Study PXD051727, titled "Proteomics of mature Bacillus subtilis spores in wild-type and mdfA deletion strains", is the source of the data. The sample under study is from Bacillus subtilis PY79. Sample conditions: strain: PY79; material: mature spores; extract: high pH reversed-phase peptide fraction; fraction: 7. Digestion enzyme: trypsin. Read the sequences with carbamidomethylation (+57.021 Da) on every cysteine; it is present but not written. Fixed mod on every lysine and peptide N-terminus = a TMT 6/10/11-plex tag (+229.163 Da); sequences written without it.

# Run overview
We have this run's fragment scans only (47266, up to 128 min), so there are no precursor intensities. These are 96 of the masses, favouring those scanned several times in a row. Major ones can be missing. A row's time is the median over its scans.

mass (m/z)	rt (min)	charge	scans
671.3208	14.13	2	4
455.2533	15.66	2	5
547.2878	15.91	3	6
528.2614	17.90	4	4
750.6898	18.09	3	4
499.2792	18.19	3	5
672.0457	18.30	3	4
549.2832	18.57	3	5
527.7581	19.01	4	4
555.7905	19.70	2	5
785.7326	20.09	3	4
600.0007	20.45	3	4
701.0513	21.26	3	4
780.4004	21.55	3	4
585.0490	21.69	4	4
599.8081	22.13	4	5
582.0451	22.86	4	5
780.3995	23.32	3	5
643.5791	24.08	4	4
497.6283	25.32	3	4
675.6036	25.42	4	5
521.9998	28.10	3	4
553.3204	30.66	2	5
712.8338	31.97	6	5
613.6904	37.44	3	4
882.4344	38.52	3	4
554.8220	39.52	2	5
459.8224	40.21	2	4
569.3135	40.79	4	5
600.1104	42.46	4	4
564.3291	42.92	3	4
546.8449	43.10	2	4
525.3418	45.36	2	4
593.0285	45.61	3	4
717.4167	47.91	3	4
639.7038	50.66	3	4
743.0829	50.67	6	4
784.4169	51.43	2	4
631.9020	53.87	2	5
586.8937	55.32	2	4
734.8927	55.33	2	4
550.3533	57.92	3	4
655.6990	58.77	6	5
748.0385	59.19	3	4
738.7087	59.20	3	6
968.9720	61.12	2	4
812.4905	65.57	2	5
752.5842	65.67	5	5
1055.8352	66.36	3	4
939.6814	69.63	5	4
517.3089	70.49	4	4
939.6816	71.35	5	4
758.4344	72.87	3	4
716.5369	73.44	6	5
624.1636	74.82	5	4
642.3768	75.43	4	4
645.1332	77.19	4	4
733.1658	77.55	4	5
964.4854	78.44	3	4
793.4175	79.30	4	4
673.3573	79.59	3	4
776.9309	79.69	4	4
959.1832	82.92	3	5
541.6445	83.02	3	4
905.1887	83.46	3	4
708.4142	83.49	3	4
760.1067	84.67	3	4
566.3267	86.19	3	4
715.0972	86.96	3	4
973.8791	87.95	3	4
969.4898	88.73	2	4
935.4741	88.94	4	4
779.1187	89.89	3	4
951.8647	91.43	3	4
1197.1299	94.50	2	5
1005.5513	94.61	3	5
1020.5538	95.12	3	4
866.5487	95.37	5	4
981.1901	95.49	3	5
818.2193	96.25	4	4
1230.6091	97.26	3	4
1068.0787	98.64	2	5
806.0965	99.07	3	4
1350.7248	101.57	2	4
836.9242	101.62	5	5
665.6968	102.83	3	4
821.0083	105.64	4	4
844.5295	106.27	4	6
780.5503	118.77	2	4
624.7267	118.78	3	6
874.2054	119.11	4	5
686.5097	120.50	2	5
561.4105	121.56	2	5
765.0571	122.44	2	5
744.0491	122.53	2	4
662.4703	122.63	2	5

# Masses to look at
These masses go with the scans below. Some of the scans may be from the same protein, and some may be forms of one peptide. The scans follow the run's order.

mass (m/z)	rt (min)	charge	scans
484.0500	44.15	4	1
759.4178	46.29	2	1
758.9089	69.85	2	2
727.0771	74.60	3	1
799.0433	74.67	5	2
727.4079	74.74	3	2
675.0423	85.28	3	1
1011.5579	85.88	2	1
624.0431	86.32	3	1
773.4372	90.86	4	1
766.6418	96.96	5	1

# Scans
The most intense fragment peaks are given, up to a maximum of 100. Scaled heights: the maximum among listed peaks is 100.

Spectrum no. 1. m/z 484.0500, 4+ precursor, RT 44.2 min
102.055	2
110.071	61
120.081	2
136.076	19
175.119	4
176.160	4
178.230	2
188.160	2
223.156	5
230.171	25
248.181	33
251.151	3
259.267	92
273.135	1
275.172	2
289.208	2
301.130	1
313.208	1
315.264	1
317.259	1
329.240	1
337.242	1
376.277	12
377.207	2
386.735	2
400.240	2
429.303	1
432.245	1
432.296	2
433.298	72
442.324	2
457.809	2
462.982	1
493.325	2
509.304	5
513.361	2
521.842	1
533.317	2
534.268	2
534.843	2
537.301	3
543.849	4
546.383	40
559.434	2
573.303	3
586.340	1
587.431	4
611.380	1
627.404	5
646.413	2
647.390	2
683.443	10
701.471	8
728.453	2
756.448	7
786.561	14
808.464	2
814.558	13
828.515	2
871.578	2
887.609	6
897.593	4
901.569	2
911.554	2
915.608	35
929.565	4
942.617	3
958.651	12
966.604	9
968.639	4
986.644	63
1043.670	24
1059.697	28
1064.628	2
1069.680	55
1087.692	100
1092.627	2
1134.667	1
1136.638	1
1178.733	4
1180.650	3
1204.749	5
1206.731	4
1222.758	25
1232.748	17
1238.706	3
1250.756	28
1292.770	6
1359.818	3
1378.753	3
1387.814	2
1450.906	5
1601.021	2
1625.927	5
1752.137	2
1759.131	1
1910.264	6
Possible peptides:
1. KNITATYHIGK, 0.99
Peak assignments:
mz,ion
110.07,H immonium
136.08,Y immonium
223.16,int(HI-CO)
230.17,intact tag
251.15,int(HI)
273.14,int(YH-CO)
301.13,int(YH)
376.28,y1
433.30,y2
546.38,y3
559.43,a1
587.43,b1
683.44,y4
701.47,b2
786.56,a3
814.56,b3
887.61,a4
897.59,b4-H2O
915.61,b4
958.65,a5
968.64,b5-H2O
986.64,b5
1059.70,a6
1069.68,b6-H2O
1087.69,b6
1222.76,a7
1232.75,b7-H2O
1250.76,b7
1359.82,a8
1387.81,b8

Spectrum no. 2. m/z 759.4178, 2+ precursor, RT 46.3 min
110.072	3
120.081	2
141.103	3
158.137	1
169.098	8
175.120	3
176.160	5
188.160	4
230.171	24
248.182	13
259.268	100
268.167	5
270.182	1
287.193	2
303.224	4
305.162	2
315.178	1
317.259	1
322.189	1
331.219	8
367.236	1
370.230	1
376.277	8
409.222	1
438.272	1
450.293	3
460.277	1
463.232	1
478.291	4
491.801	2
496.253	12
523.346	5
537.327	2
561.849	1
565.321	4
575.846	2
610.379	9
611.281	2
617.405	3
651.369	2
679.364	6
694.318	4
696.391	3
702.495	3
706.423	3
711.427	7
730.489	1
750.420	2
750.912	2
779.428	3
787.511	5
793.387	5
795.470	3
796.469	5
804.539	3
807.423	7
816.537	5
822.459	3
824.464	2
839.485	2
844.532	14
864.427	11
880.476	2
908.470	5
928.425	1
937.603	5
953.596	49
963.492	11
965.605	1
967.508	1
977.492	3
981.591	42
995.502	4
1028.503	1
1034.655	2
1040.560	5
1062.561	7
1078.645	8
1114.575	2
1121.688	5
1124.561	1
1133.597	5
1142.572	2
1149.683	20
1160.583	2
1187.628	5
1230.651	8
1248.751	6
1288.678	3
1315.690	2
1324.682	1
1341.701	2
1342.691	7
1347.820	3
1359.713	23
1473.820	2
Possible peptides:
1. TFSNQTSFK, 0.99
Peak assignments:
mz,ion
120.08,F immonium
230.17,intact tag
303.22,a1
331.22,b1
376.28,y1
450.29,a2
460.28,b2-H2O
478.29,b2
523.35,y2
537.33,a3
565.32,b3
610.38,y3
651.37,a4
679.36,b4
711.43,y4
750.42,parent-H2O^2+
750.91,parent-NH3^2+
779.43,a5
807.42,b5
822.46,y5-NH3
839.49,y5
880.48,a6
908.47,b6
967.51,a7
977.49,b7-H2O
995.50,b7
1040.56,y7
1114.58,a8
1124.56,b8-H2O
1142.57,b8
1187.63,y8

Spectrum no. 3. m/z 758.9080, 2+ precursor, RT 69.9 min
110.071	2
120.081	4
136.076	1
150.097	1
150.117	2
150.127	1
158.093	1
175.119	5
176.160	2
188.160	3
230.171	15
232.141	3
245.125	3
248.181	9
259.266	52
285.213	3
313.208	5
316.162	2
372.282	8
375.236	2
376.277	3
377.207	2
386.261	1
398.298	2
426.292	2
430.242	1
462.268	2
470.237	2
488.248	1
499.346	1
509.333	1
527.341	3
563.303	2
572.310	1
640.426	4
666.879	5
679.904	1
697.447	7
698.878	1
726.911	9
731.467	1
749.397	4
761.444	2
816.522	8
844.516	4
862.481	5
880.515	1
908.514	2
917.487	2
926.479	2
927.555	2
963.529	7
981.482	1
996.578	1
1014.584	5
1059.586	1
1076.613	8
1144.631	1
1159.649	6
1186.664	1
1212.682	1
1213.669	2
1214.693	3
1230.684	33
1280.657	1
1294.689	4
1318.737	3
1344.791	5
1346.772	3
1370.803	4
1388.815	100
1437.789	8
Possible peptides:
1. M(ox)ITLGFM(ox)SLSR, 0.90
Peak assignments:
mz,ion
120.08,F immonium
158.09,y1-NH3
175.12,y1
230.17,intact tag
245.13,y2-NH3
375.24,y3
377.21,b1
426.29,b2-CH4SO
462.27,y4
527.34,b3-CH4SO
640.43,b4-CH4SO
697.45,b5-CH4SO
726.91,parent-CH4SO^2+
749.40,y7-CH4SO
761.44,b5
844.52,b6-CH4SO
862.48,y8-CH4SO
880.52,a6
908.51,b6
926.48,y8
963.53,y9-CH4SO
1076.61,y10-CH4SO

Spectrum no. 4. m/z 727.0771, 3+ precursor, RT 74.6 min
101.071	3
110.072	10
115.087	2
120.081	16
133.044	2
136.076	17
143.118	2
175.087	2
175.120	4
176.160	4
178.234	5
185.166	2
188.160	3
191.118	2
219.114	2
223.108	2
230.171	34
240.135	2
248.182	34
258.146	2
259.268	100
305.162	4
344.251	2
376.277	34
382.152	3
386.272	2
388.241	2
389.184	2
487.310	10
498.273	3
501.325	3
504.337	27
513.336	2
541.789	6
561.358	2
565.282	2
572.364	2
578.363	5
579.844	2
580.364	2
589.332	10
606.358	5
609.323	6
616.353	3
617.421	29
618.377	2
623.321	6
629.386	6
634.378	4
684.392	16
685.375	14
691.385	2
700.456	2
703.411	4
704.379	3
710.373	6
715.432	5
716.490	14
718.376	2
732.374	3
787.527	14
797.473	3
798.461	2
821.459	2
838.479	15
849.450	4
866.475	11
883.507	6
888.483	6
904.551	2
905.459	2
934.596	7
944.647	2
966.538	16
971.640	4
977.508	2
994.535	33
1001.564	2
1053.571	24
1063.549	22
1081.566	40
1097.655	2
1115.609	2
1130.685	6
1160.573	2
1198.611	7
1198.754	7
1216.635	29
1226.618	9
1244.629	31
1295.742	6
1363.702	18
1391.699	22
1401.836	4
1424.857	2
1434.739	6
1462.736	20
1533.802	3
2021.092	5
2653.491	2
Possible peptides:
1. RGYPYQSYFAVLQK picked at isotope +1, 0.99
Peak assignments:
mz,ion
101.07,Q immonium
120.08,F immonium
136.08,Y immonium
191.12,int(FA-CO)
219.11,int(FA)
230.17,intact tag
376.28,y1
386.27,b1
389.18,int(PYQ)
487.31,y2-NH3
504.34,y2
578.36,a3
589.33,b3-NH3
606.36,b3
617.42,y3
703.41,b4
716.49,y4
787.53,y5
838.48,a5
849.45,b5-NH3
866.48,b5
934.60,y6
966.54,a6
977.51,b6-NH3
994.54,b6
1053.57,a7
1063.55,b7-H2O
1081.57,b7
1097.66,y7
1216.64,a8
1226.62,b8-H2O
1244.63,b8
1363.70,a9
1391.70,b9
1434.74,a10
1462.74,b10

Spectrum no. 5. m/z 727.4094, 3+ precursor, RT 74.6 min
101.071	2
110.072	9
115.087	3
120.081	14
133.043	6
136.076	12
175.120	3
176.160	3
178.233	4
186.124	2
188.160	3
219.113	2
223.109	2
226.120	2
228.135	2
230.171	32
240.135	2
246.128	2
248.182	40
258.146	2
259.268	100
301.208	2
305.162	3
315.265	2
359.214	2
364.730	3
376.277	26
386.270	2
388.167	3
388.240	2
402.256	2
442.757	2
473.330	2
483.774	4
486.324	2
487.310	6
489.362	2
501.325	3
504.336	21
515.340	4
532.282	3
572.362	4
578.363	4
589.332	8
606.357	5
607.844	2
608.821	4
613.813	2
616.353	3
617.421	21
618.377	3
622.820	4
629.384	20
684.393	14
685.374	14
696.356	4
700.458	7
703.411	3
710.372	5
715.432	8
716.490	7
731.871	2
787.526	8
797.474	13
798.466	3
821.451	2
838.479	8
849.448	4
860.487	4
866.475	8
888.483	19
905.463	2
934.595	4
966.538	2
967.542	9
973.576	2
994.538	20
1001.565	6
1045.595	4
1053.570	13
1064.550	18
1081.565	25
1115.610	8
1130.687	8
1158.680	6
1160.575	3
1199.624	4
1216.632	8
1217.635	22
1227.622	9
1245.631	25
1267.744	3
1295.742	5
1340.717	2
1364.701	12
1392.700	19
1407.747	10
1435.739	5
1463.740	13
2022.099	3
Possible peptides:
1. RGYPYQSYFAVLQK picked at isotope +2, 0.99
Peak assignments:
mz,ion
101.07,Q immonium
120.08,F immonium
136.08,Y immonium
230.17,intact tag
376.28,y1
386.27,b1
486.32,y2-H2O
487.31,y2-NH3
504.34,y2
532.28,b7-H2O^2+
578.36,a3
589.33,b3-NH3
606.36,b3
613.81,b8-H2O^2+
617.42,y3
622.82,b8^2+
696.36,b9^2+
703.41,b4
716.49,y4
731.87,b10^2+
787.53,y5
838.48,a5
849.45,b5-NH3
866.48,b5
934.60,y6
966.54,a6
967.54,a6 isotope
994.54,b6
1053.57,a7
1064.55,b7-NH3
1081.57,b7

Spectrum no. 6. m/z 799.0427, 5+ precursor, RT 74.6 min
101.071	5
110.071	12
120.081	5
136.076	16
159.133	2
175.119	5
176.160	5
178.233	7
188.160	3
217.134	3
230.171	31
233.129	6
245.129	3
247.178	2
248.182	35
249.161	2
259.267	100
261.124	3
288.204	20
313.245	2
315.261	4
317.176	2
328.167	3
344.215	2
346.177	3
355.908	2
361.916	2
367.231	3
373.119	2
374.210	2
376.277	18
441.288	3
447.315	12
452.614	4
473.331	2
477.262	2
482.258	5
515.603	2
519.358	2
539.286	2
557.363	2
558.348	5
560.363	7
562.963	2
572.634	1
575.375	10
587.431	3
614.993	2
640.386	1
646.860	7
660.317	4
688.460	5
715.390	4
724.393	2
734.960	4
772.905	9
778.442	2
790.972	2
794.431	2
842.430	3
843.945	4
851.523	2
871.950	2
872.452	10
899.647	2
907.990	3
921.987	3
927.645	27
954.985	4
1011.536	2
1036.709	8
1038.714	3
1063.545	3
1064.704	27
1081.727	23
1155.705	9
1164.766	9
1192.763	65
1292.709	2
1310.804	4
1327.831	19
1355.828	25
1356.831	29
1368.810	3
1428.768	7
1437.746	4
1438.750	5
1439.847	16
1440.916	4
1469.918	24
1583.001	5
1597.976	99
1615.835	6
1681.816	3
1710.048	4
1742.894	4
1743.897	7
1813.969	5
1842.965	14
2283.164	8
Possible peptides:
1. KVLQHQYLLQPYLNIQ(deam)DKEQYPCDIR, 0.45
2. KVLQHQYLLQPYLNIQDKEQYPCDIR picked at isotope +1, 0.35
3. KVLQHQYLLQPYLNIQDKEQ(deam)YPCDIR, 0.10
Either deamidation, or the instrument picked a heavier isotope.
Peak assignments, taking the likeliest candidate:
mz,ion
101.07,Q immonium
110.07,H immonium
136.08,Y immonium
175.12,y1
230.17,intact tag
288.20,y2
373.12,int(PCD)
374.21,int(PYL)
452.61,b7^3+
587.43,b1
660.32,y5
734.96,b8^2+
899.65,a4
927.65,b4
1036.71,a5
1064.70,b5
1155.71,b15^2+
1164.77,a6
1192.76,b6
1327.83,a7
1355.83,b7
1356.83,b7 isotope
1437.75,y9
1438.75,y9 isotope
1681.82,y11
1710.05,b10

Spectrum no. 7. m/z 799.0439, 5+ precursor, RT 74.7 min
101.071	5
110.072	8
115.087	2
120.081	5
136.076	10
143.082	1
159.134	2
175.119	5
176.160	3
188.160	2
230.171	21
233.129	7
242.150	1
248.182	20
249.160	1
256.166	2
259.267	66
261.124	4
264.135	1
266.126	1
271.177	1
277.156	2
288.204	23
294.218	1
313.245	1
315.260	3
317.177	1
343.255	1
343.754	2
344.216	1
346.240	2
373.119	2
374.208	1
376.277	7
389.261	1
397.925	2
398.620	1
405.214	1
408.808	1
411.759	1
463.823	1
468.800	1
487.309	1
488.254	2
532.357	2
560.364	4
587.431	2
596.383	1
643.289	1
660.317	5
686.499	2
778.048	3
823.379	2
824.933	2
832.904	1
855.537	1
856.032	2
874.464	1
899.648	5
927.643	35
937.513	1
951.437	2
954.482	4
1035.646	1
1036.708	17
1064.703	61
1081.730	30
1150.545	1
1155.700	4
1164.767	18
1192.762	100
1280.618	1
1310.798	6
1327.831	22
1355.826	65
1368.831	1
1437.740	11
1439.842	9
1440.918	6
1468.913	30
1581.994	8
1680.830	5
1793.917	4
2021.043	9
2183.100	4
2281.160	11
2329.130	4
Possible peptides:
1. KVLQHQYLLQPYLNIQDKEQYPCDIR picked at isotope +1, 0.99
Peak assignments:
mz,ion
101.07,Q immonium
110.07,H immonium
136.08,Y immonium
175.12,y1
230.17,intact tag
233.13,int(PY-CO)
242.15,int(LQ)
249.16,int(YL-CO)
261.12,int(PY)
266.13,int(QH)
271.18,y2-NH3
277.16,int(YL)
288.20,y2
294.22,b1^2+
343.75,b2^2+
373.12,int(PCD)
374.21,int(PYL)
405.21,int(QYL)
487.31,int(KE)
488.25,int(PYLN)
587.43,b1
643.29,y5-NH3
660.32,y5
686.50,b2
823.38,y6
855.54,b10^2+
856.03,b10^2+ isotope
899.65,a4
927.64,b4
951.44,y7
954.48,y13^2+
1036.71,a5
1064.70,b5
1155.70,b15^2+
1164.77,a6
1192.76,b6
1327.83,a7
1355.83,b7
1437.74,y9
1440.92,a8
1468.91,b8
1581.99,b9
1680.83,y11
1793.92,y12
2021.04,y14
2281.16,y16

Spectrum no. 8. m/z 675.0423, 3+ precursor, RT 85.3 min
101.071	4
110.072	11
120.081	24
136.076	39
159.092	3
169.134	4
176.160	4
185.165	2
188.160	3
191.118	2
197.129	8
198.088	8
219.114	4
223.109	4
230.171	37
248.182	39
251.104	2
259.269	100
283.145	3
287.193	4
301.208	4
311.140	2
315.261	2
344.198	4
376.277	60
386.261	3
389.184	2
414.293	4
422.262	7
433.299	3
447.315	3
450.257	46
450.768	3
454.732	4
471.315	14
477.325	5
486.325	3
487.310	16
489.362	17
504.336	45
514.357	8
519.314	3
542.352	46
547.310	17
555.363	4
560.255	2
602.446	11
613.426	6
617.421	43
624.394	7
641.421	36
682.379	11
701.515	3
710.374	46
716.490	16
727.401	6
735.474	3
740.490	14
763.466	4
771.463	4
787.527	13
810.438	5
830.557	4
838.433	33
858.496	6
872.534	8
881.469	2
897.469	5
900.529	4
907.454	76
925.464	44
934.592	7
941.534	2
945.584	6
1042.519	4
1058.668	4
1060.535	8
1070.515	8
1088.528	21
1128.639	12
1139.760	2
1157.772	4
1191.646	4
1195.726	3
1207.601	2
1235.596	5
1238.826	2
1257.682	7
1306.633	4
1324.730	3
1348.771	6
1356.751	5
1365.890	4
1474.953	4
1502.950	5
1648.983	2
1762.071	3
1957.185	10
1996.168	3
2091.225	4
Possible peptides:
1. GYPYQSYFAVLQK picked at isotope +1, 0.99
Peak assignments:
mz,ion
101.07,Q immonium
120.08,F immonium
136.08,Y immonium
191.12,int(FA-CO)
219.11,int(FA)
223.11,int(SY-CO)
230.17,intact tag
251.10,int(SY)
283.15,int(YF-CO)
287.19,b1
311.14,int(YF)
376.28,y1
389.18,int(PYQ)
422.26,a2
450.26,b2
486.33,y2-H2O
487.31,y2-NH3
504.34,y2
519.31,a3
547.31,b3
617.42,y3
682.38,a4
710.37,b4
716.49,y4
787.53,y5
810.44,a5
838.43,b5
897.47,a6
907.45,b6-H2O
925.46,b6
934.59,y6
1060.54,a7
1070.52,b7-H2O
1088.53,b7
1207.60,a8
1235.60,b8
1306.63,b9

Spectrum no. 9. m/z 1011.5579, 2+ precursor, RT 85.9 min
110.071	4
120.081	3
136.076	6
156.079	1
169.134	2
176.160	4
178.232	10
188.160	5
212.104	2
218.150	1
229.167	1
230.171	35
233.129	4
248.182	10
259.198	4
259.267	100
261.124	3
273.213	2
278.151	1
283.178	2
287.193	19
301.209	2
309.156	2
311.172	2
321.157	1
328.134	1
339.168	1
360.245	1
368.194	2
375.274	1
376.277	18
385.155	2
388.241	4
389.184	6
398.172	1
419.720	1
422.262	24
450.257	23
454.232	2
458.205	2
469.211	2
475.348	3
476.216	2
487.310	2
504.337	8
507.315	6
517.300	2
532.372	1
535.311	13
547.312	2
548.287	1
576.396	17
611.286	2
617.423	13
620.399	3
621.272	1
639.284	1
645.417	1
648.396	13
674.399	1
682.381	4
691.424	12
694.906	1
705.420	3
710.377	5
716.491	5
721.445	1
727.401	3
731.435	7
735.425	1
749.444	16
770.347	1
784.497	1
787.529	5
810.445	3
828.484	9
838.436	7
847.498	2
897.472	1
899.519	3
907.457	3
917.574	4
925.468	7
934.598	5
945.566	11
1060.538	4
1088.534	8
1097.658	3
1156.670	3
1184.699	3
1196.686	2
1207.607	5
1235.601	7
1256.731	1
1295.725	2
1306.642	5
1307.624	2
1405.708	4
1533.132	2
Possible peptides:
1. GYPYQSYFAVLQK, 0.99
Peak assignments:
mz,ion
120.08,F immonium
136.08,Y immonium
230.17,intact tag
259.20,a1
287.19,b1
376.28,y1
389.18,int(PYQ)
398.17,int(SYF)
422.26,a2
450.26,b2
469.21,int(SYFA)
476.22,int(PYQS)
487.31,y2-NH3
504.34,y2
547.31,b3
617.42,y3
639.28,int(PYQSY)
682.38,a4
710.38,b4
716.49,y4
787.53,y5
810.45,a5
838.44,b5
897.47,a6
907.46,b6-H2O
917.57,y6-NH3
925.47,b6
934.60,y6
1060.54,a7
1088.53,b7
1097.66,y7
1184.70,y8
1207.61,a8
1235.60,b8
1295.73,y9-NH3
1306.64,b9
1405.71,b10

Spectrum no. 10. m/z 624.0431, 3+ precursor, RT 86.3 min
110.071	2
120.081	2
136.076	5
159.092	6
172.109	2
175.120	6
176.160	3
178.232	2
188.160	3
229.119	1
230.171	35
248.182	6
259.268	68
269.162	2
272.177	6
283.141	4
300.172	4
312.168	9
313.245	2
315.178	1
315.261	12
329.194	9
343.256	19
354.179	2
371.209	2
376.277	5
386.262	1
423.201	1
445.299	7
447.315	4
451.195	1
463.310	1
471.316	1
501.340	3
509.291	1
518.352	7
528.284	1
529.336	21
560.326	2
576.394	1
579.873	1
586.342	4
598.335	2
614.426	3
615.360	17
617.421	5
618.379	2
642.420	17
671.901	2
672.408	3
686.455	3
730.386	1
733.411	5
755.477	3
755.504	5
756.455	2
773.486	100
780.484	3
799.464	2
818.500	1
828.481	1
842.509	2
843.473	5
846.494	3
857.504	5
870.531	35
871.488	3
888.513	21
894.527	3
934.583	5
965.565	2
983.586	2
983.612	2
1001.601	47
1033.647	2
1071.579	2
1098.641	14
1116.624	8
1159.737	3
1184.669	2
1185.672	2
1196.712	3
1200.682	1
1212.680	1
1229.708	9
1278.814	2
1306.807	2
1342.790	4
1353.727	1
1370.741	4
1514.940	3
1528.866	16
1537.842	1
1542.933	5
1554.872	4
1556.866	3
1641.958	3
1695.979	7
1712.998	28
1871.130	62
Possible peptides:
1. IWILDINSKPGR, 0.90
Peak assignments:
mz,ion
159.09,W immonium
175.12,y1
230.17,intact tag
312.17,y3-NH3
315.26,a1
329.19,y3
343.26,b1
501.34,a2
528.28,int(WILD)
529.34,b2
614.43,a3
618.38,parent-NH3^3+
642.42,b3
686.46,y4
755.48,y5-H2O
755.50,b4
756.46,y5-NH3
773.49,y5
870.53,b5
983.59,y7-NH3
983.61,b6

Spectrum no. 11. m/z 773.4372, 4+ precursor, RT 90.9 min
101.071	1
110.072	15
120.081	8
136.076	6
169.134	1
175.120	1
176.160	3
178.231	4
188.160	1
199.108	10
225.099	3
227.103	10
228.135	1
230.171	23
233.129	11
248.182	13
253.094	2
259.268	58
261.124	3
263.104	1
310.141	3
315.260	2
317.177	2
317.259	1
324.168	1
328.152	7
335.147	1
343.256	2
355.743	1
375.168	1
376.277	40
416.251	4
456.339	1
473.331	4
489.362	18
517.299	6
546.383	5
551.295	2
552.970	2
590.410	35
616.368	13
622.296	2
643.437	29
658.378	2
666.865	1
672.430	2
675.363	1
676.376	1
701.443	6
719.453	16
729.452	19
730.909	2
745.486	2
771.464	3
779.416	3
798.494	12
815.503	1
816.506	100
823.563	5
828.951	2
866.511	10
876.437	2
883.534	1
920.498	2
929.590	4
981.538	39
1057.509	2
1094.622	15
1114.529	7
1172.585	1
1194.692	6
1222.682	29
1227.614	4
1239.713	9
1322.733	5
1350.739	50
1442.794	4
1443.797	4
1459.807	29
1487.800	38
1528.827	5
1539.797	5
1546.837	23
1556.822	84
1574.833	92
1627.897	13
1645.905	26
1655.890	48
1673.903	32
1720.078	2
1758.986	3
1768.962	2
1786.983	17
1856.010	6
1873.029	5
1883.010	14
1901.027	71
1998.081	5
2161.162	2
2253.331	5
Possible peptides:
1. WTVLHDLQQHSVINPYIPETIK picked at isotope +1, 0.99
Peak assignments:
mz,ion
101.07,Q immonium
110.07,H immonium
136.08,Y immonium
199.11,int(PE-CO)
225.10,int(HS)
227.10,int(PE)
228.14,int(IN)
230.17,intact tag
233.13,int(PY-CO)
253.09,int(HD)
261.12,int(PY)
310.14,int(PET-H2O)
324.17,int(HSV)
328.15,int(PET)
375.17,int(NPY)
376.28,y1
416.25,b1
489.36,y2
517.30,b2
590.41,y3
616.37,b3
666.87,b9-H2O^2+
701.44,y4-H2O
719.45,y4
729.45,b4
798.49,y5-H2O
816.51,y5
866.51,b5
929.59,y6
981.54,b6
1094.62,b7
1194.69,a8
1222.68,b8
1350.74,b9
1459.81,a10
1487.80,b10
1546.84,a11
1556.82,b11-H2O
1574.83,b11
1645.91,a12
1655.89,b12-H2O
1673.90,b12
1758.99,a13
1768.96,b13-H2O
1786.98,b13
1873.03,a14
1883.01,b14-H2O
1901.03,b14
1998.08,b15
2161.16,b16

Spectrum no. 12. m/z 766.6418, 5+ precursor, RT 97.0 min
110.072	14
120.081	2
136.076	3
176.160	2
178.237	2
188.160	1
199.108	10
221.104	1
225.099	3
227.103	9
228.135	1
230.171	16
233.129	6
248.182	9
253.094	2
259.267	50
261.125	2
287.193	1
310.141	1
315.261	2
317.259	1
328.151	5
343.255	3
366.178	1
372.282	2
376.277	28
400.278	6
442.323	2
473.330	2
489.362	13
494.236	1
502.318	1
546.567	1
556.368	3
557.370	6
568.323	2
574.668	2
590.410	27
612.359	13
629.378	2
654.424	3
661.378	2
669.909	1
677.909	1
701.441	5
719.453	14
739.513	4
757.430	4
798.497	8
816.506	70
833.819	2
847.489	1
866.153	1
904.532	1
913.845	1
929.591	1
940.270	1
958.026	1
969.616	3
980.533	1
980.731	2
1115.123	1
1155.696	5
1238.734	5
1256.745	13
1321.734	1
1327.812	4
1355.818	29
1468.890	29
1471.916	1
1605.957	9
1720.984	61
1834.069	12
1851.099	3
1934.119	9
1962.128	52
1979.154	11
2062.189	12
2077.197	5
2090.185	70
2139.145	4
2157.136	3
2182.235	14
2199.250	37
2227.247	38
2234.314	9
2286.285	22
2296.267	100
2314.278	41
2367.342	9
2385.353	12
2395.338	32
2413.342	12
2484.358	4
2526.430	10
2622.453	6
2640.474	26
Possible peptides:
1. GLPDKWTVLHDLQQHSVINPYIPETIK, 0.99
Peak assignments:
mz,ion
110.07,H immonium
136.08,Y immonium
199.11,int(PE-CO)
225.10,int(HS)
227.10,int(PE)
228.14,int(IN)
230.17,intact tag
233.13,int(PY-CO)
253.09,int(HD)
261.13,int(PY)
287.19,b1
310.14,int(PET-H2O)
328.15,int(PET)
366.18,int(LHD)
372.28,a2
376.28,y1
400.28,b2
489.36,y2
494.24,int(HDLQ)
590.41,y3
612.36,b4
701.44,y4-H2O
719.45,y4
798.50,y5-H2O
816.51,y5
929.59,y6
969.62,b5
1155.70,b6
1238.73,b7-H2O
1256.75,b7
1327.81,a8
1355.82,b8
1468.89,b9
1605.96,b10
1720.98,b11
1834.07,b12
1962.13,b13
2062.19,a14
2090.19,b14
2199.25,a15
2227.25,b15
2286.29,a16
2296.27,b16-H2O
2314.28,b16
2385.35,a17
2395.34,b17-H2O
2413.34,b17
2526.43,b18
2622.45,b19-H2O
2640.47,b19

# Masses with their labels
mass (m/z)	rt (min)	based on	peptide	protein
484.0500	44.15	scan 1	KNITATYHIGK	yheC
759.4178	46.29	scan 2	TFSNQTSFK	yheC
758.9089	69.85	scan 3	M(ox)ITLGFM(ox)SLSR	yheC
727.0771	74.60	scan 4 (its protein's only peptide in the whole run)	RGYPYQSYFAVLQK picked at isotope +1	yjcN (rests on one peptide)
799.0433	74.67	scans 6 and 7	KVLQHQYLLQPYLNIQDKEQYPCDIR picked at isotope +1	yheC
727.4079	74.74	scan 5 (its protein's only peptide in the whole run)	RGYPYQSYFAVLQK picked at isotope +2	yjcN (rests on one peptide)
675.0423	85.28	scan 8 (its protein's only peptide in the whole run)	GYPYQSYFAVLQK picked at isotope +1	yjcN (rests on one peptide)
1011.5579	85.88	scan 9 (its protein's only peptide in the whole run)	GYPYQSYFAVLQK	yjcN (rests on one peptide)
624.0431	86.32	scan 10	IWILDINSKPGR	yheC
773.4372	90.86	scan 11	WTVLHDLQQHSVINPYIPETIK picked at isotope +1	yheC
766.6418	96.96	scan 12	GLPDKWTVLHDLQQHSVINPYIPETIK	yheC

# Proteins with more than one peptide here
- Scans 1, 2, 3, 6, 7, 10, 11 and 12: 7 peptides of Endospore coat-associated protein YheC (yheC, O07544). These scans cover residues 1-11, 104-130, 168-178, 184-192, 197-222 and 313-324 of its 363 residues.
- Scans 4, 5, 8 and 9: 2 peptides of Uncharacterized protein YjcN (yjcN, O31636). These scans cover residues 46-59 of its 106 residues.